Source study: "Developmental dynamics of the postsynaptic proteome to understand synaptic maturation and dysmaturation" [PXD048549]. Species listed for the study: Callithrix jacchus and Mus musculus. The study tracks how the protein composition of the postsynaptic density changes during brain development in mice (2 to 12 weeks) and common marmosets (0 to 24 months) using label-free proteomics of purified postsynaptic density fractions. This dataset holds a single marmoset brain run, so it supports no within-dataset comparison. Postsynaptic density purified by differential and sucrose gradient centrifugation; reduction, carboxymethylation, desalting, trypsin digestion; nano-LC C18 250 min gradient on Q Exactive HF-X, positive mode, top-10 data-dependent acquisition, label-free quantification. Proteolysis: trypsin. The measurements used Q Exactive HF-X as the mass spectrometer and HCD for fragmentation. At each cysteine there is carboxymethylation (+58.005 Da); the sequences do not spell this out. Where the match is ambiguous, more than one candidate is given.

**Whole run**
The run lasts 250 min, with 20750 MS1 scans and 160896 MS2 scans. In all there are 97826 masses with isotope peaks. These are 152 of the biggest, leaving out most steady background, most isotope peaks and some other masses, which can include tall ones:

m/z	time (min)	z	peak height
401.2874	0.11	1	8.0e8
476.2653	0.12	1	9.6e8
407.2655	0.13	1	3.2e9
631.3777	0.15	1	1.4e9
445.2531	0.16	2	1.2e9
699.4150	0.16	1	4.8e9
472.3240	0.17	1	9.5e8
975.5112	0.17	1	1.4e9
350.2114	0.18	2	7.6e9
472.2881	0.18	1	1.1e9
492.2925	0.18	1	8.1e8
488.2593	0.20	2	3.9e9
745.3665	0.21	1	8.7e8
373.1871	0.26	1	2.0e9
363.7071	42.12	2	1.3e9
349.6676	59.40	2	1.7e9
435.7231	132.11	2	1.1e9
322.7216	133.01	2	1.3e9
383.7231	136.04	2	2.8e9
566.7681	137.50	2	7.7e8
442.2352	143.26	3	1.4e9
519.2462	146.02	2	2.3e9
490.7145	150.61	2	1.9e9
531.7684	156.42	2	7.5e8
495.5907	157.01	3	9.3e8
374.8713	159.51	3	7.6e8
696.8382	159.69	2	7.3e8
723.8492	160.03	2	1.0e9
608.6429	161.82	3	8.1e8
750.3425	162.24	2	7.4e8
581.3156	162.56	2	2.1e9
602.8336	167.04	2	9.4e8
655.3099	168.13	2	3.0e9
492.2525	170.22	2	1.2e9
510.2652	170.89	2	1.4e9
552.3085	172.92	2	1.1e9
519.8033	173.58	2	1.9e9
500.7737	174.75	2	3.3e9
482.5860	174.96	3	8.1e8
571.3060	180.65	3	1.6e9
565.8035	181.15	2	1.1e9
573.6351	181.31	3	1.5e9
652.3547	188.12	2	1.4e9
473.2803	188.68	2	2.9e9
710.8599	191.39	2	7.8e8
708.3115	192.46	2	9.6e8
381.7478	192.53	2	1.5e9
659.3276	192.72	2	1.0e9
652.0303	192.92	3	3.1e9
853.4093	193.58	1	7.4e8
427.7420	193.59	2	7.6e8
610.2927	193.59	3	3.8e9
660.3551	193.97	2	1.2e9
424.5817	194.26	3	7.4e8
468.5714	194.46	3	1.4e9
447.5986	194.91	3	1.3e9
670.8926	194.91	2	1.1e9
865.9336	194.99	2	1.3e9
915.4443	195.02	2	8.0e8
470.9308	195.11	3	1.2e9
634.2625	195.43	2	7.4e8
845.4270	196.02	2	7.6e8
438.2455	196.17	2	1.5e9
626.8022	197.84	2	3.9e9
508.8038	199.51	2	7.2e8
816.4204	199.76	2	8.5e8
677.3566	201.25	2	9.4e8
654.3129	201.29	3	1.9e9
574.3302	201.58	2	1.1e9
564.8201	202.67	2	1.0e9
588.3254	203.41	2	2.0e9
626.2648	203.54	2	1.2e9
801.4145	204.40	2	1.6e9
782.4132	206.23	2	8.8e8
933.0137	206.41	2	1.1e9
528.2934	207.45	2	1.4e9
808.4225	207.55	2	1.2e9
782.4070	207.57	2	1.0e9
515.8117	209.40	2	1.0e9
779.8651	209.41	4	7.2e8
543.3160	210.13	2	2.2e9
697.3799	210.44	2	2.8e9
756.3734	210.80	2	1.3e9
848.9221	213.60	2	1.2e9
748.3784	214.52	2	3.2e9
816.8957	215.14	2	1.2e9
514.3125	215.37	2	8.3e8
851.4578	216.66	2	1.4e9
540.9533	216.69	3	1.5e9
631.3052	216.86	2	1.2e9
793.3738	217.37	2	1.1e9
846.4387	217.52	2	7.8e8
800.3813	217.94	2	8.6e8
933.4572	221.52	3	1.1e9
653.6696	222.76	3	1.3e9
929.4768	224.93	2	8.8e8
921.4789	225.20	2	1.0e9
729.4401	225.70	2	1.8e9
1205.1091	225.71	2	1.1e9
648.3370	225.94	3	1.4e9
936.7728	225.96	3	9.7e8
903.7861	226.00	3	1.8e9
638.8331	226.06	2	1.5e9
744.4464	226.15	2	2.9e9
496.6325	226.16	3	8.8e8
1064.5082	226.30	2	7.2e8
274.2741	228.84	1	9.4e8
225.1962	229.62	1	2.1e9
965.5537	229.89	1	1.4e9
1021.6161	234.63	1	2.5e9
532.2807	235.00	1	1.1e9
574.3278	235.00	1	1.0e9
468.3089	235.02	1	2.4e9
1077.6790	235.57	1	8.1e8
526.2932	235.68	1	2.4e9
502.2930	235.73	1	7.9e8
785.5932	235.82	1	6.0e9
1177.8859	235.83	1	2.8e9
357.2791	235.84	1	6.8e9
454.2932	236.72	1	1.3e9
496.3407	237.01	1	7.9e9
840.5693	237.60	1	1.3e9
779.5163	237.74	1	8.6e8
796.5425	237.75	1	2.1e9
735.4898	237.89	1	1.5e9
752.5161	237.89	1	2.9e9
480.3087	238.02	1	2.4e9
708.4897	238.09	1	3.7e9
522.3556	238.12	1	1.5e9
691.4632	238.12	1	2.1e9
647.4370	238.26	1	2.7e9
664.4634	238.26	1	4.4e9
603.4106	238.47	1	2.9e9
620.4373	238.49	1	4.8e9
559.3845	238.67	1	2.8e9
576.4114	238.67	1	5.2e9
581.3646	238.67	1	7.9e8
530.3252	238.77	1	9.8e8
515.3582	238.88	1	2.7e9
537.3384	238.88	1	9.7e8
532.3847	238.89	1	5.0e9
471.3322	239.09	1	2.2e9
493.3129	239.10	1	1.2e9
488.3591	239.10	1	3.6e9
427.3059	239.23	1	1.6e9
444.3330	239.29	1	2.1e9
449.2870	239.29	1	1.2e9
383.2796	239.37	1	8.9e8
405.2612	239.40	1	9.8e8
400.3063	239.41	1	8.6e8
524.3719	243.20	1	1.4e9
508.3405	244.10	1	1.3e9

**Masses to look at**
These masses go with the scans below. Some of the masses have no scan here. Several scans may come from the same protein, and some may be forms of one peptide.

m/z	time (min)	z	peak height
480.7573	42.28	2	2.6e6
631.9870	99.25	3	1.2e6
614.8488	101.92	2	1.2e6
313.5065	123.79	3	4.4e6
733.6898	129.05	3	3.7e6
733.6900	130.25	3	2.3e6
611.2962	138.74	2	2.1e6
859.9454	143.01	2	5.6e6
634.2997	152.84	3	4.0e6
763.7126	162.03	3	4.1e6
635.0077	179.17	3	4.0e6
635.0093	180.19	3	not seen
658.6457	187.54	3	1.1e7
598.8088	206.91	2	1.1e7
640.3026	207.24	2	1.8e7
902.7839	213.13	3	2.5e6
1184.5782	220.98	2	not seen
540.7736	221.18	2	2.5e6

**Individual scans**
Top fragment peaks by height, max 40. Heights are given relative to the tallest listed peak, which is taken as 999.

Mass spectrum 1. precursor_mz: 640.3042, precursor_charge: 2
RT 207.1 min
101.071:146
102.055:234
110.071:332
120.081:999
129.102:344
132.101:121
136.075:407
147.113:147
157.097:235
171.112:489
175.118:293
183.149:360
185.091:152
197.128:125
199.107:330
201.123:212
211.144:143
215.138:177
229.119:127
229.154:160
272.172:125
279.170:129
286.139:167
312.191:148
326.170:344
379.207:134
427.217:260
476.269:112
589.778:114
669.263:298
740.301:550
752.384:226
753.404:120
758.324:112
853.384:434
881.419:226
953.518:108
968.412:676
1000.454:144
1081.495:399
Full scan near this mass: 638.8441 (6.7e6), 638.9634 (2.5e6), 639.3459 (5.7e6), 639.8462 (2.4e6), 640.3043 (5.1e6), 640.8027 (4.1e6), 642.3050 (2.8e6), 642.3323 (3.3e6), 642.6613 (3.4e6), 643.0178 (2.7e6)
Ranked matches:
* TPLDLACEFGR	99%
Protein: Caskin-1 (CASKIN1, F7E897) (or a close relative)
What each peak is: {"102.055": "imm(E)", "120.081": "imm(F)", "171.112": "a2", "175.118": "y1", "183.149": "int(PL-CO)", "199.107": "b2", "201.123": "int(LD-CO)", "211.144": "int(PL)", "229.119": "int(LD)", "312.191": "b3", "326.170": "int(PLD)", "379.207": "y3", "427.217": "b4", "589.778": "y10(2+)", "669.263": "y5", "740.301": "y6", "853.384": "y7", "968.412": "y8", "1081.495": "y9"}

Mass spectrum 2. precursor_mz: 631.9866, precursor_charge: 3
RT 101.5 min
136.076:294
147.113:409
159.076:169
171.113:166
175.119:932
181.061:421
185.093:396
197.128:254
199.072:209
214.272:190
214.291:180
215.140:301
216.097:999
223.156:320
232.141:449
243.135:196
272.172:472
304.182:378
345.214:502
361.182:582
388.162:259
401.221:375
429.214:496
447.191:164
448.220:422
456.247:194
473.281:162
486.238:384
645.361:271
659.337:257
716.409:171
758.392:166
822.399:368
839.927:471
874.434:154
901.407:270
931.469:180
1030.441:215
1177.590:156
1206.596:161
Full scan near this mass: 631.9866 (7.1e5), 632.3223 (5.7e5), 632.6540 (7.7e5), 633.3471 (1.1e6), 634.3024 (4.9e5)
Ranked matches:
* SQPPVAHAGQVYGEQPTK	90%
Protein: Caskin-1 (CASKIN1, F7E897)
What each peak is: {"136.076": "imm(Y)", "147.113": "y1", "199.072": "b2-NH3", "216.097": "b2", "345.214": "y3", "448.220": "int(GQVY)", "456.247": "y4-NH3", "473.281": "y4", "659.337": "y6", "822.399": "y7", "839.927": "y16(2+)", "874.434": "b17(2+)", "1177.590": "y11"}

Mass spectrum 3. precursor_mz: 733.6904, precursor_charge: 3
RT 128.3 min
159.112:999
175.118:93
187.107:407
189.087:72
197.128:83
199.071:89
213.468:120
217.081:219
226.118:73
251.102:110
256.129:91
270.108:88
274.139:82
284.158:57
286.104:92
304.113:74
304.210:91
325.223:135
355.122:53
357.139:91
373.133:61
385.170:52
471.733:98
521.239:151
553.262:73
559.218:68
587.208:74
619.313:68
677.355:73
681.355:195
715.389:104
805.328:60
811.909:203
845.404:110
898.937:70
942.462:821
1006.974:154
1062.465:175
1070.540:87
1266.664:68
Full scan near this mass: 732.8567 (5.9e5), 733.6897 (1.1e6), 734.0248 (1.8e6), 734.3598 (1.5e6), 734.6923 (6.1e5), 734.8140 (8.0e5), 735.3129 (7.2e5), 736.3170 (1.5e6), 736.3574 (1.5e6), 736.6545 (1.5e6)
Ranked matches:
* SVSESSPGDSPVKPPEGSTGAAR	99%
Protein: Caskin-1 (CASKIN1, F7E897)
What each peak is: {"159.112": "a2", "175.118": "y1", "187.107": "b2", "189.087": "int(ST)", "197.128": "int(PV)", "199.071": "int(SE-H2O)", "217.081": "int(SE)", "256.129": "b3-H2O", "270.108": "int(PGD)", "274.139": "b3", "284.158": "int(SPV)", "286.104": "int(SES-H2O)", "304.113": "int(SES)", "325.223": "int(PVK)", "357.139": "int(SPGD)", "385.170": "b4-H2O", "471.733": "y10(2+)", "553.262": "int(PGDSPV)", "619.313": "y7", "677.355": "y14(2+)", "811.909": "y17(2+)", "845.404": "y9", "898.937": "y19(2+)", "942.462": "y10", "1006.974": "y21(2+)", "1070.540": "y11", "1266.664": "y13"}

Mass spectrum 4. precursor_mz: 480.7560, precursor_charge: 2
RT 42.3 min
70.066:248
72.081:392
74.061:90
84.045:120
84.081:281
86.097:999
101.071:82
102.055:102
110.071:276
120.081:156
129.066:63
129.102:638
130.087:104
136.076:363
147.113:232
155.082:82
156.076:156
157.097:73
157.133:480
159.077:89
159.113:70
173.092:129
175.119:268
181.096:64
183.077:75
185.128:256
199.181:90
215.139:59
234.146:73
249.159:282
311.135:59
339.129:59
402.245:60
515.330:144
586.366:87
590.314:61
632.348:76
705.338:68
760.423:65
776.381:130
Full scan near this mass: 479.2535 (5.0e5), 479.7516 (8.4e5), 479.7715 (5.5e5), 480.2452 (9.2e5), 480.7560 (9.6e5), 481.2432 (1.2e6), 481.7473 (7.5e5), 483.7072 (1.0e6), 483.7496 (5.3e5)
Ranked matches:
* EASSALQVR	90%
Protein: Caskin-1 (CASKIN1, F7E897)
What each peak is: {"72.081": "imm(V)", "84.045": "imm(E-H2O)", "86.097": "imm(L/I)", "101.071": "imm(Q)", "102.055": "a1", "173.092": "a2", "175.119": "y1", "183.077": "b2-H2O", "402.245": "y3", "515.330": "y4", "586.366": "y5", "760.423": "y7"}

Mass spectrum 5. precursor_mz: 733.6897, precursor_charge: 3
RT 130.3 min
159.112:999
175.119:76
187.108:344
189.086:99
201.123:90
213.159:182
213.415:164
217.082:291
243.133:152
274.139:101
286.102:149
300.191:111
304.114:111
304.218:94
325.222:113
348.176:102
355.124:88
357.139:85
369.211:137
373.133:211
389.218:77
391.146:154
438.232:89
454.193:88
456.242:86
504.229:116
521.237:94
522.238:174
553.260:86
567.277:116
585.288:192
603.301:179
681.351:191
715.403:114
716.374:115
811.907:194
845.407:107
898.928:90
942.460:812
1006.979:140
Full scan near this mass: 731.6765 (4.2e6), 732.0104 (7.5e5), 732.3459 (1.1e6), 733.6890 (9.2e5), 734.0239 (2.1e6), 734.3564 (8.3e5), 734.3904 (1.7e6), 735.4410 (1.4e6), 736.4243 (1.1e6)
The same precursor as scan 3, but 2 min later. Shared peaks include that scan's b2, b3, y1, y9, y10, y17(2+) and y21(2+).
Ranked matches:
* SVSESSPGDSPVKPPEGSTGAAR	90%
Protein: Caskin-1 (CASKIN1, F7E897)
What each peak is: {"159.112": "a2", "175.119": "y1", "187.108": "b2", "189.086": "int(ST)", "217.082": "int(SE)", "274.139": "b3", "286.102": "int(SES-H2O)", "304.114": "int(SES)", "325.222": "int(PVK)", "357.139": "int(SPGD)", "391.146": "int(SESS)", "454.193": "int(PGDSP)", "553.260": "int(PGDSPV)", "811.907": "y17(2+)", "845.407": "y9", "942.460": "y10", "1006.979": "y21(2+)"}

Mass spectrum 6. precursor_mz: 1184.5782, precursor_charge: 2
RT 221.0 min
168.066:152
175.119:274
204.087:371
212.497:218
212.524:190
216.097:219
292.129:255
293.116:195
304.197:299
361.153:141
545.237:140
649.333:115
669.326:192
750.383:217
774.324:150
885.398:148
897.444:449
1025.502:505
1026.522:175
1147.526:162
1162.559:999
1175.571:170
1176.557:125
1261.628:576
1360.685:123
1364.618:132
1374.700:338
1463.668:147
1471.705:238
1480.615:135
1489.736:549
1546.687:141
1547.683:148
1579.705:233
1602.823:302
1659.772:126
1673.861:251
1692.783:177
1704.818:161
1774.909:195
Ranked matches:
* NTYSQTALDIVHQFTTSQASR	99%
Protein: Caskin-1 (CASKIN1, F7E897)
What each peak is: {"175.119": "y1", "216.097": "b2", "361.153": "b3-H2O", "649.333": "y6", "897.444": "y8", "1025.502": "y9", "1162.559": "y10", "1175.571": "precursor-H2O(2+)", "1261.628": "y11", "1374.700": "y12", "1471.705": "b13", "1489.736": "y13", "1602.823": "y14", "1673.861": "y15", "1774.909": "y16"}

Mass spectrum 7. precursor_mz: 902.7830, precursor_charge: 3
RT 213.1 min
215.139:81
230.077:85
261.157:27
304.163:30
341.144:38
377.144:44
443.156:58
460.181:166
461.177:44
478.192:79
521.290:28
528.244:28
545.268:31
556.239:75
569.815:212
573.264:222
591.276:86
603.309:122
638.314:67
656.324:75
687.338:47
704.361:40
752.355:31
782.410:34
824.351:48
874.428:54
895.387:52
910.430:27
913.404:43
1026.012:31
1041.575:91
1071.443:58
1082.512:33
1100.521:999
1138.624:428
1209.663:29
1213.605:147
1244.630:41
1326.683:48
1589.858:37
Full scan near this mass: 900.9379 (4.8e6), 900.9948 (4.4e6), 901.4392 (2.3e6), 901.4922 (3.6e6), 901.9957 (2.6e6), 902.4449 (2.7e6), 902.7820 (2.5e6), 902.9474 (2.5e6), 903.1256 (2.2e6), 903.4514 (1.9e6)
Ranked matches:
* AGTEPSLPQGGSSSGPSAPPEEIWVLR	60%
Protein: Caskin-1 (CASKIN1, F7E897), if the peptide is right
What each peak is: {"341.144": "b4-H2O", "521.290": "y8(2+)", "569.815": "y9(2+)", "638.314": "b7-H2O", "656.324": "b7", "1026.012": "y20(2+)", "1041.575": "y8", "1082.512": "b12", "1138.624": "y9", "1209.663": "y10"}

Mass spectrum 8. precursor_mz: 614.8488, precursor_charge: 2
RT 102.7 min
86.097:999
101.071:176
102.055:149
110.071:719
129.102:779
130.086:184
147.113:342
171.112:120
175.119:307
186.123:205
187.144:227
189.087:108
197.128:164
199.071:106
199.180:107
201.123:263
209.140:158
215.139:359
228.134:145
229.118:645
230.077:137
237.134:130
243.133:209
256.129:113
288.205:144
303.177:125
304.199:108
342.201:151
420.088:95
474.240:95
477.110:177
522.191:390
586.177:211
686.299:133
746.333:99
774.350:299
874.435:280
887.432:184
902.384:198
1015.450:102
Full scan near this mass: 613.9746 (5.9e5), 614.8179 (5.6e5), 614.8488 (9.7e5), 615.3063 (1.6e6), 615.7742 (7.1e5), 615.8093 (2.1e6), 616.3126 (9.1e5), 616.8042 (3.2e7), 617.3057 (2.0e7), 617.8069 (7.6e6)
Ranked matches:
* GKEQELVQAVK	60%
Protein: Caskin-1 (CASKIN1, F7E897), if the peptide is right
What each peak is: {"86.097": "imm(L/I)", "101.071": "imm(Q)", "102.055": "imm(E)", "129.102": "y1-H2O", "130.086": "y1-NH3", "147.113": "y1", "186.123": "b2"}

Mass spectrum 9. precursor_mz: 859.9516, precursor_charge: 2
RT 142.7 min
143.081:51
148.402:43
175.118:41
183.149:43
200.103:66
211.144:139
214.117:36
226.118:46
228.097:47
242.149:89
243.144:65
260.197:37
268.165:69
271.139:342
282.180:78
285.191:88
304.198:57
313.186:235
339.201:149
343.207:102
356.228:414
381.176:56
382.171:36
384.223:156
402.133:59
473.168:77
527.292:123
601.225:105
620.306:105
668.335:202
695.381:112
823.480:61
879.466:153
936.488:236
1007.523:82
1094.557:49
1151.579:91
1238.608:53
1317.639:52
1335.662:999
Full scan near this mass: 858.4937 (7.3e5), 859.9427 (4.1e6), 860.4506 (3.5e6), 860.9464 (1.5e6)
Ranked matches:
* AAAGLPSGSAGPSPAPSPAR	90%
Protein: Caskin-1 (CASKIN1, F7E897)
What each peak is: {"143.081": "b2", "175.118": "y1", "183.149": "int(LP-CO)", "200.103": "int(AAG)", "211.144": "int(LP)", "214.117": "b3", "226.118": "int(AGP)", "242.149": "int(AGL)", "243.144": "a4", "268.165": "int(GLP)", "271.139": "b4", "313.186": "int(AAGL)", "339.201": "int(AGLP)", "343.207": "y3", "356.228": "a5", "384.223": "b5", "527.292": "y5", "668.335": "y15(2+)", "695.381": "y7", "879.466": "y9", "936.488": "y10", "1007.523": "y11", "1094.557": "y12", "1151.579": "y13", "1238.608": "y14", "1335.662": "y15"}

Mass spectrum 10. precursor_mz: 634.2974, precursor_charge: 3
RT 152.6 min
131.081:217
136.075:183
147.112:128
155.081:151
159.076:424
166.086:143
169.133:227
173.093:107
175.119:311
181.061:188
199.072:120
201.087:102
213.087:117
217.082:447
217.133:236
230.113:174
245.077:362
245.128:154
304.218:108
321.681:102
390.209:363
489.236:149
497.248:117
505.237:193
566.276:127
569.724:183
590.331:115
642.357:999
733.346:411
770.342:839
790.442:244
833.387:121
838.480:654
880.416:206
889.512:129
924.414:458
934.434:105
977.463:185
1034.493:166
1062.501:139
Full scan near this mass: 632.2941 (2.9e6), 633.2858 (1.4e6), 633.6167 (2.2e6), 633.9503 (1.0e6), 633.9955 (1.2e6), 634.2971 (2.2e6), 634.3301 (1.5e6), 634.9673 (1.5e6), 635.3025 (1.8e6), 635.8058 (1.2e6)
Ranked matches:
* RGPGESADPGPFVEDGTGR	99%
Protein: Caskin-1 (CASKIN1, F7E897)
What each peak is: {"175.119": "y1", "390.209": "y4", "489.236": "y9(2+)", "497.248": "b5", "505.237": "y5", "566.276": "y11(2+)", "733.346": "y7", "770.342": "b8", "880.416": "y8", "924.414": "b10", "977.463": "y9", "1034.493": "y10"}

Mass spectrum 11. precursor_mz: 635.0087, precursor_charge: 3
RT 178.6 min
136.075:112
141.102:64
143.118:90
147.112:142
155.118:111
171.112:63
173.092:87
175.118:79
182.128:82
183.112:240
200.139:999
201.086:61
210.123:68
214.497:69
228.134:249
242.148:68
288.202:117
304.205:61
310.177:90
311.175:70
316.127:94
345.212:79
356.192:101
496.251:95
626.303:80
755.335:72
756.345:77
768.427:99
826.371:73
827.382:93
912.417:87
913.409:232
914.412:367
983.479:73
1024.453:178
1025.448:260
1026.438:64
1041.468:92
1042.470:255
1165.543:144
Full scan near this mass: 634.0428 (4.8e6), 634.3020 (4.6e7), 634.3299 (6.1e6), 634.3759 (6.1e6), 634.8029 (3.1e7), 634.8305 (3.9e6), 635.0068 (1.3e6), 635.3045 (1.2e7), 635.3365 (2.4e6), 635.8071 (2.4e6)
Ranked matches:
* QVLPPGTGHFTPPQTPTK	60%
Protein: Caskin-1 (CASKIN1, F7E897), if the peptide is right
What each peak is: {"147.112": "y1", "200.139": "a2", "210.123": "b2-H2O", "228.134": "b2", "345.212": "y3", "768.427": "y7"}

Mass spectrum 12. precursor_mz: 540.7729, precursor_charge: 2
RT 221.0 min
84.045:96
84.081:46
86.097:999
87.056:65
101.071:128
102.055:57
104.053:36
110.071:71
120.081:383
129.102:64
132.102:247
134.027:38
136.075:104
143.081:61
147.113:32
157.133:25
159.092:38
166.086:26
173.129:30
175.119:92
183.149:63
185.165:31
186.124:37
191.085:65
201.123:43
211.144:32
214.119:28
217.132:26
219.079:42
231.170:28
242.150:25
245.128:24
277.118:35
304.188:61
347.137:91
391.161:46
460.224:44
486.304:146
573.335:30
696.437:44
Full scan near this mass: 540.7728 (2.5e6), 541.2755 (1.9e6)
Ranked matches:
* SMQLFENVI	98%
Protein: Kv channel-interacting protein 4 (Kcnip4, Q6PHZ8, Mus musculus) (or a close relative)
What each peak is: {"84.045": "imm(E-H2O)", "86.097": "imm(L/I)", "87.056": "imm(N)", "101.071": "imm(Q)", "102.055": "imm(E)", "104.053": "imm(M)", "120.081": "imm(F)", "132.102": "y1", "186.124": "int(NV-CO)", "191.085": "a2", "214.119": "int(NV)", "219.079": "b2", "231.170": "y2", "242.150": "int(QL)", "277.118": "int(FE)", "347.137": "b3", "391.161": "int(FEN)", "460.224": "b4"}

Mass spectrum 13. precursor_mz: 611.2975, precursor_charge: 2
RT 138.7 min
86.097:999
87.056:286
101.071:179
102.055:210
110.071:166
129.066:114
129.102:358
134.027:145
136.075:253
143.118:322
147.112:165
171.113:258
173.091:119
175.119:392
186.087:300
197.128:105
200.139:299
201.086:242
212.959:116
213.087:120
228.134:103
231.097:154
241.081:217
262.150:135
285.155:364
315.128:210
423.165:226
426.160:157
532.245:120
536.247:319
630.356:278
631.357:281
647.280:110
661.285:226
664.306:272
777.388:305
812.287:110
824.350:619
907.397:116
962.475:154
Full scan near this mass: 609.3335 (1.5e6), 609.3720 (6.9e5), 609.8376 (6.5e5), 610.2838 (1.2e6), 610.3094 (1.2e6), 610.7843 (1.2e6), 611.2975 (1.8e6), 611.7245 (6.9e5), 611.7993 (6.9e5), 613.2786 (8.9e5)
Ranked matches:
* GLNIYEQNDR	99%
Protein: Moesin (MSN, F7CYB3)
What each peak is: {"86.097": "imm(L/I)", "87.056": "imm(N)", "101.071": "imm(Q)", "102.055": "imm(E)", "136.075": "imm(Y)", "143.118": "a2", "171.113": "b2", "175.119": "y1", "285.155": "b3", "532.245": "y4", "661.285": "y5", "824.350": "y6"}

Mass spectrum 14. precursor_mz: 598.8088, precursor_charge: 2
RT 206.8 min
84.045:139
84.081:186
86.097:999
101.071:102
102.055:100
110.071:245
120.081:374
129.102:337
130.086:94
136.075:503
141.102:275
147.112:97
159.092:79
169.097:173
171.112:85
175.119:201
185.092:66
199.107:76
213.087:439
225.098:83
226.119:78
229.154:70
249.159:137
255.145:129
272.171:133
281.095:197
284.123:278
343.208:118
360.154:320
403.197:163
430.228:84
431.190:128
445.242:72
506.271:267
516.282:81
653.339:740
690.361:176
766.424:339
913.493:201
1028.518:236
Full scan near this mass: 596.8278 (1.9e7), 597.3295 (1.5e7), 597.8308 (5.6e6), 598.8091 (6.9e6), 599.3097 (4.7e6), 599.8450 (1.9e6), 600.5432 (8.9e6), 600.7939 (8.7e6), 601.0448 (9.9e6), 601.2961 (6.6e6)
Ranked matches:
* APDFIFYAPR	99%
Protein: Moesin (MSN, F7CYB3)
What each peak is: {"86.097": "imm(L/I)", "120.081": "imm(F)", "136.075": "imm(Y)", "141.102": "a2", "169.097": "b2", "175.119": "y1", "185.092": "int(PD-CO)", "213.087": "int(PD)", "255.145": "y2-NH3", "272.171": "y2", "284.123": "b3", "343.208": "y3", "360.154": "int(PDF)", "403.197": "a4", "431.190": "b4", "506.271": "y4", "653.339": "y5", "766.424": "y6", "913.493": "y7", "1028.518": "y8"}

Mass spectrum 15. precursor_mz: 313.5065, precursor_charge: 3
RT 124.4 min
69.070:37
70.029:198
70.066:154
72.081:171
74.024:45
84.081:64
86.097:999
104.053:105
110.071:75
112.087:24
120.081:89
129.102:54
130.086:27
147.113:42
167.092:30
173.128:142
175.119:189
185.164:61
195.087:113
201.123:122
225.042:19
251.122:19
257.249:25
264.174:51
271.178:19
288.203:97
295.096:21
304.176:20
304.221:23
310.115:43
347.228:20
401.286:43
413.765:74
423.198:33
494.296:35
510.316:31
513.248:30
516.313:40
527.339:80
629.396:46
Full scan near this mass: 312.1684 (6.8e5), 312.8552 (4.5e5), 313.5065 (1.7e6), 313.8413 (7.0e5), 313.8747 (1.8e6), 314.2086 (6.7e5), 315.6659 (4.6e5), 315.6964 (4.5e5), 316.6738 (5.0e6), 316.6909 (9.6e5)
Ranked matches:
* N(deam)GHIDIIR	95%
Protein: Caskin-1 (CASKIN1, F7E897)
What each peak is: {"86.097": "imm(L/I)", "110.071": "imm(H)", "112.087": "imm(R-NH3)", "167.092": "int(GH-CO)", "175.119": "y1", "195.087": "int(GH)", "271.178": "y2-NH3", "288.203": "y2", "310.115": "b3", "401.286": "y3", "423.198": "b4", "516.313": "y4", "629.396": "y5"}

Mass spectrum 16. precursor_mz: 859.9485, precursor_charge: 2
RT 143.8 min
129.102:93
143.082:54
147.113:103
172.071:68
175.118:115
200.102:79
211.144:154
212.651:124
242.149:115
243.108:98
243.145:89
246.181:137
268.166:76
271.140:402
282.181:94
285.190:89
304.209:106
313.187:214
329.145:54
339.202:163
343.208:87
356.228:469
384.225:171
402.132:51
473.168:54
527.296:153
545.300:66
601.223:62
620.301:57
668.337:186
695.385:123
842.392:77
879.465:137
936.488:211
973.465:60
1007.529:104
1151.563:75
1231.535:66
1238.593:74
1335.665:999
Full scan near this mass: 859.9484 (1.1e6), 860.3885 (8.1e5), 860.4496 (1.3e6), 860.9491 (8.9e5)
The same precursor as scan 9. The peaks in common include that scan's y7, y9, y10, y11, y13, y14, y15 and y15(2+).
Ranked matches:
* AAAGLPSGSAGPSPAPSPAR	99%
Protein: Caskin-1 (CASKIN1, F7E897)
What each peak is: {"143.082": "b2", "175.118": "y1", "200.102": "int(AAG)", "211.144": "int(LP)", "242.149": "int(AGL)", "243.145": "a4", "268.166": "int(GLP)", "271.140": "b4", "313.187": "int(AAGL)", "329.145": "int(PSGS)", "339.202": "int(AGLP)", "343.208": "y3", "356.228": "a5", "384.225": "b5", "527.296": "y5", "668.337": "y15(2+)", "695.385": "y7", "879.465": "y9", "936.488": "y10", "1007.529": "y11", "1151.563": "y13", "1238.593": "y14", "1335.665": "y15"}

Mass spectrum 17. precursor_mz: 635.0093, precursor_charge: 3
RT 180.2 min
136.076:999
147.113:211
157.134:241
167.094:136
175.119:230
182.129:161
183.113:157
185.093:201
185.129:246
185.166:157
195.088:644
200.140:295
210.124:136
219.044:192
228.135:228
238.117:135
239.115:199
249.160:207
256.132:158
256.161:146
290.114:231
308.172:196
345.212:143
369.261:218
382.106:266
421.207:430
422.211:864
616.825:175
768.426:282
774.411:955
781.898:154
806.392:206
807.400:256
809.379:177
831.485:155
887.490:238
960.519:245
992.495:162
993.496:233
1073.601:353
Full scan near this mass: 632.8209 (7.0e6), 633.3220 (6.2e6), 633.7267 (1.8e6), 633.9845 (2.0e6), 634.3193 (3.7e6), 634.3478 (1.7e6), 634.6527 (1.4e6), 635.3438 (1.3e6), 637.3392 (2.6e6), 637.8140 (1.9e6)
Ranked matches:
* QVLPPGTGHFTPPQTPTK	90%
Protein: Caskin-1 (CASKIN1, F7E897)
What each peak is: {"147.113": "y1", "200.140": "a2", "210.124": "b2-H2O", "228.135": "b2", "345.212": "y3", "616.825": "b12(2+)", "768.426": "y7", "781.898": "y15(2+)"}

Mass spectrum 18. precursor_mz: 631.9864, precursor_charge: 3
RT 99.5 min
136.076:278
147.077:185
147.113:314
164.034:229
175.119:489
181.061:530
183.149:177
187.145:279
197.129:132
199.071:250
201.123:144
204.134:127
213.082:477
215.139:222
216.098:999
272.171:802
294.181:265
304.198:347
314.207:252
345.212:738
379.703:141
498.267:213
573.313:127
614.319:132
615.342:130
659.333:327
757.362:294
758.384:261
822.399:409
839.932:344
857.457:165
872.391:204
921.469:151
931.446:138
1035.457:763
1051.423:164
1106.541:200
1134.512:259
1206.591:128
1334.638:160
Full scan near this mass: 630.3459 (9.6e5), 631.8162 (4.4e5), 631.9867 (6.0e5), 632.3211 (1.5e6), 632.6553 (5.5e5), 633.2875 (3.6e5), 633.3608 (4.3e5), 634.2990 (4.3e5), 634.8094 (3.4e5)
Same precursor as scan 2, but 2 min earlier. Shared peaks include that scan's b2, y1, y3, y6, y7 and y16(2+).
Ranked matches:
* SQPPVAHAGQVYGEQPTK	90%
Protein: Caskin-1 (CASKIN1, F7E897)
What each peak is: {"136.076": "imm(Y)", "147.113": "y1", "199.071": "b2-NH3", "216.098": "b2", "294.181": "int(PPV)", "345.212": "y3", "573.313": "int(PPVAHA)", "659.333": "y6", "822.399": "y7", "839.932": "y16(2+)", "921.469": "y8", "1106.541": "y10"}

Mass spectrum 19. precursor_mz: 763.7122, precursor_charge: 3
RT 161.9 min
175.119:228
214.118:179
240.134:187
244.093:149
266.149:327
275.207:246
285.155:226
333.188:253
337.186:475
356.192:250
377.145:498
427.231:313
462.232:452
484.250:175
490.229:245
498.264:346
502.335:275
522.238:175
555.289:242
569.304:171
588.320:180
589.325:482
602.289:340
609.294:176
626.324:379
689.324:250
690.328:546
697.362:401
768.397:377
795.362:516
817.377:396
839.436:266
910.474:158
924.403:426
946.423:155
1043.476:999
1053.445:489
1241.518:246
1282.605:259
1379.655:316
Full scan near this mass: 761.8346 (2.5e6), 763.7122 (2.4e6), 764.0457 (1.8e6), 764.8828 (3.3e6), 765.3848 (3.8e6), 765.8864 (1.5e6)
Ranked matches:
* AAAAAAAAGAAAAPPAAPEGASPGDSAR	99%
Protein: Caskin-1 (CASKIN1, F7E897)
What each peak is: {"175.119": "y1", "214.118": "b3", "240.134": "int(AAP)", "266.149": "int(APP)", "285.155": "b4", "333.188": "y3", "337.186": "int(AAPP)", "356.192": "b5", "427.231": "b6", "498.264": "b7", "522.238": "y11(2+)", "569.304": "b8", "602.289": "y6", "626.324": "b9", "689.324": "y7", "690.328": "y15(2+)", "697.362": "b10", "768.397": "b11", "817.377": "y9", "839.436": "b12", "910.474": "b13", "946.423": "y10", "1043.476": "y11", "1282.605": "y14", "1379.655": "y15"}

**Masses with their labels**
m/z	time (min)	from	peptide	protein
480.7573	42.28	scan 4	EASSALQVR	CASKIN1
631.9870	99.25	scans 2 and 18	SQPPVAHAGQVYGEQPTK	CASKIN1
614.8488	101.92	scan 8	GKEQELVQAVK (uncertain)	CASKIN1, if the peptide is right
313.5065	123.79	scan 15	N(deam)GHIDIIR	CASKIN1
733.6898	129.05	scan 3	SVSESSPGDSPVKPPEGSTGAAR	CASKIN1
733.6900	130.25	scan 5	SVSESSPGDSPVKPPEGSTGAAR	CASKIN1
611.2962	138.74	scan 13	GLNIYEQNDR	MSN
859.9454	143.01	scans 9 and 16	AAAGLPSGSAGPSPAPSPAR	CASKIN1
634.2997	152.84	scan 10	RGPGESADPGPFVEDGTGR	CASKIN1
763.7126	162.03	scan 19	AAAAAAAAGAAAAPPAAPEGASPGDSAR	CASKIN1
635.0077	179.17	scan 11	QVLPPGTGHFTPPQTPTK (uncertain)	CASKIN1, if the peptide is right
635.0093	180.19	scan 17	QVLPPGTGHFTPPQTPTK	CASKIN1
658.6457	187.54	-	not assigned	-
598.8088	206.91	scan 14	APDFIFYAPR	MSN
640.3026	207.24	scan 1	TPLDLACEFGR	CASKIN1 (or a close relative)
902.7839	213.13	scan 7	AGTEPSLPQGGSSSGPSAPPEEIWVLR (uncertain)	CASKIN1, if the peptide is right
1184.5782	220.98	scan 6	NTYSQTALDIVHQFTTSQASR	CASKIN1
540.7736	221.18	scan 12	SMQLFENVI	Kcnip4 (or a close relative)

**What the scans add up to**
- Scans 1, 2, 3, 4, 5, 6, 9, 10, 15, 16, 17, 18 and 19: 10 peptides of Caskin-1 (CASKIN1, F7E897). These scans cover residues 150-160, 199-206, 251-271, 279-287, 423-463, 765-782, 1079-1097, 1286-1305 and 1345-1372 of its 1432 residues. 1 of the peptides could also come from a close relative. Scans 7, 8 and 11 may belong here too.
- Scans 13 and 14: 2 peptides of Moesin (MSN, F7CYB3). These scans cover residues 328-337 and 368-377 of its 681 residues.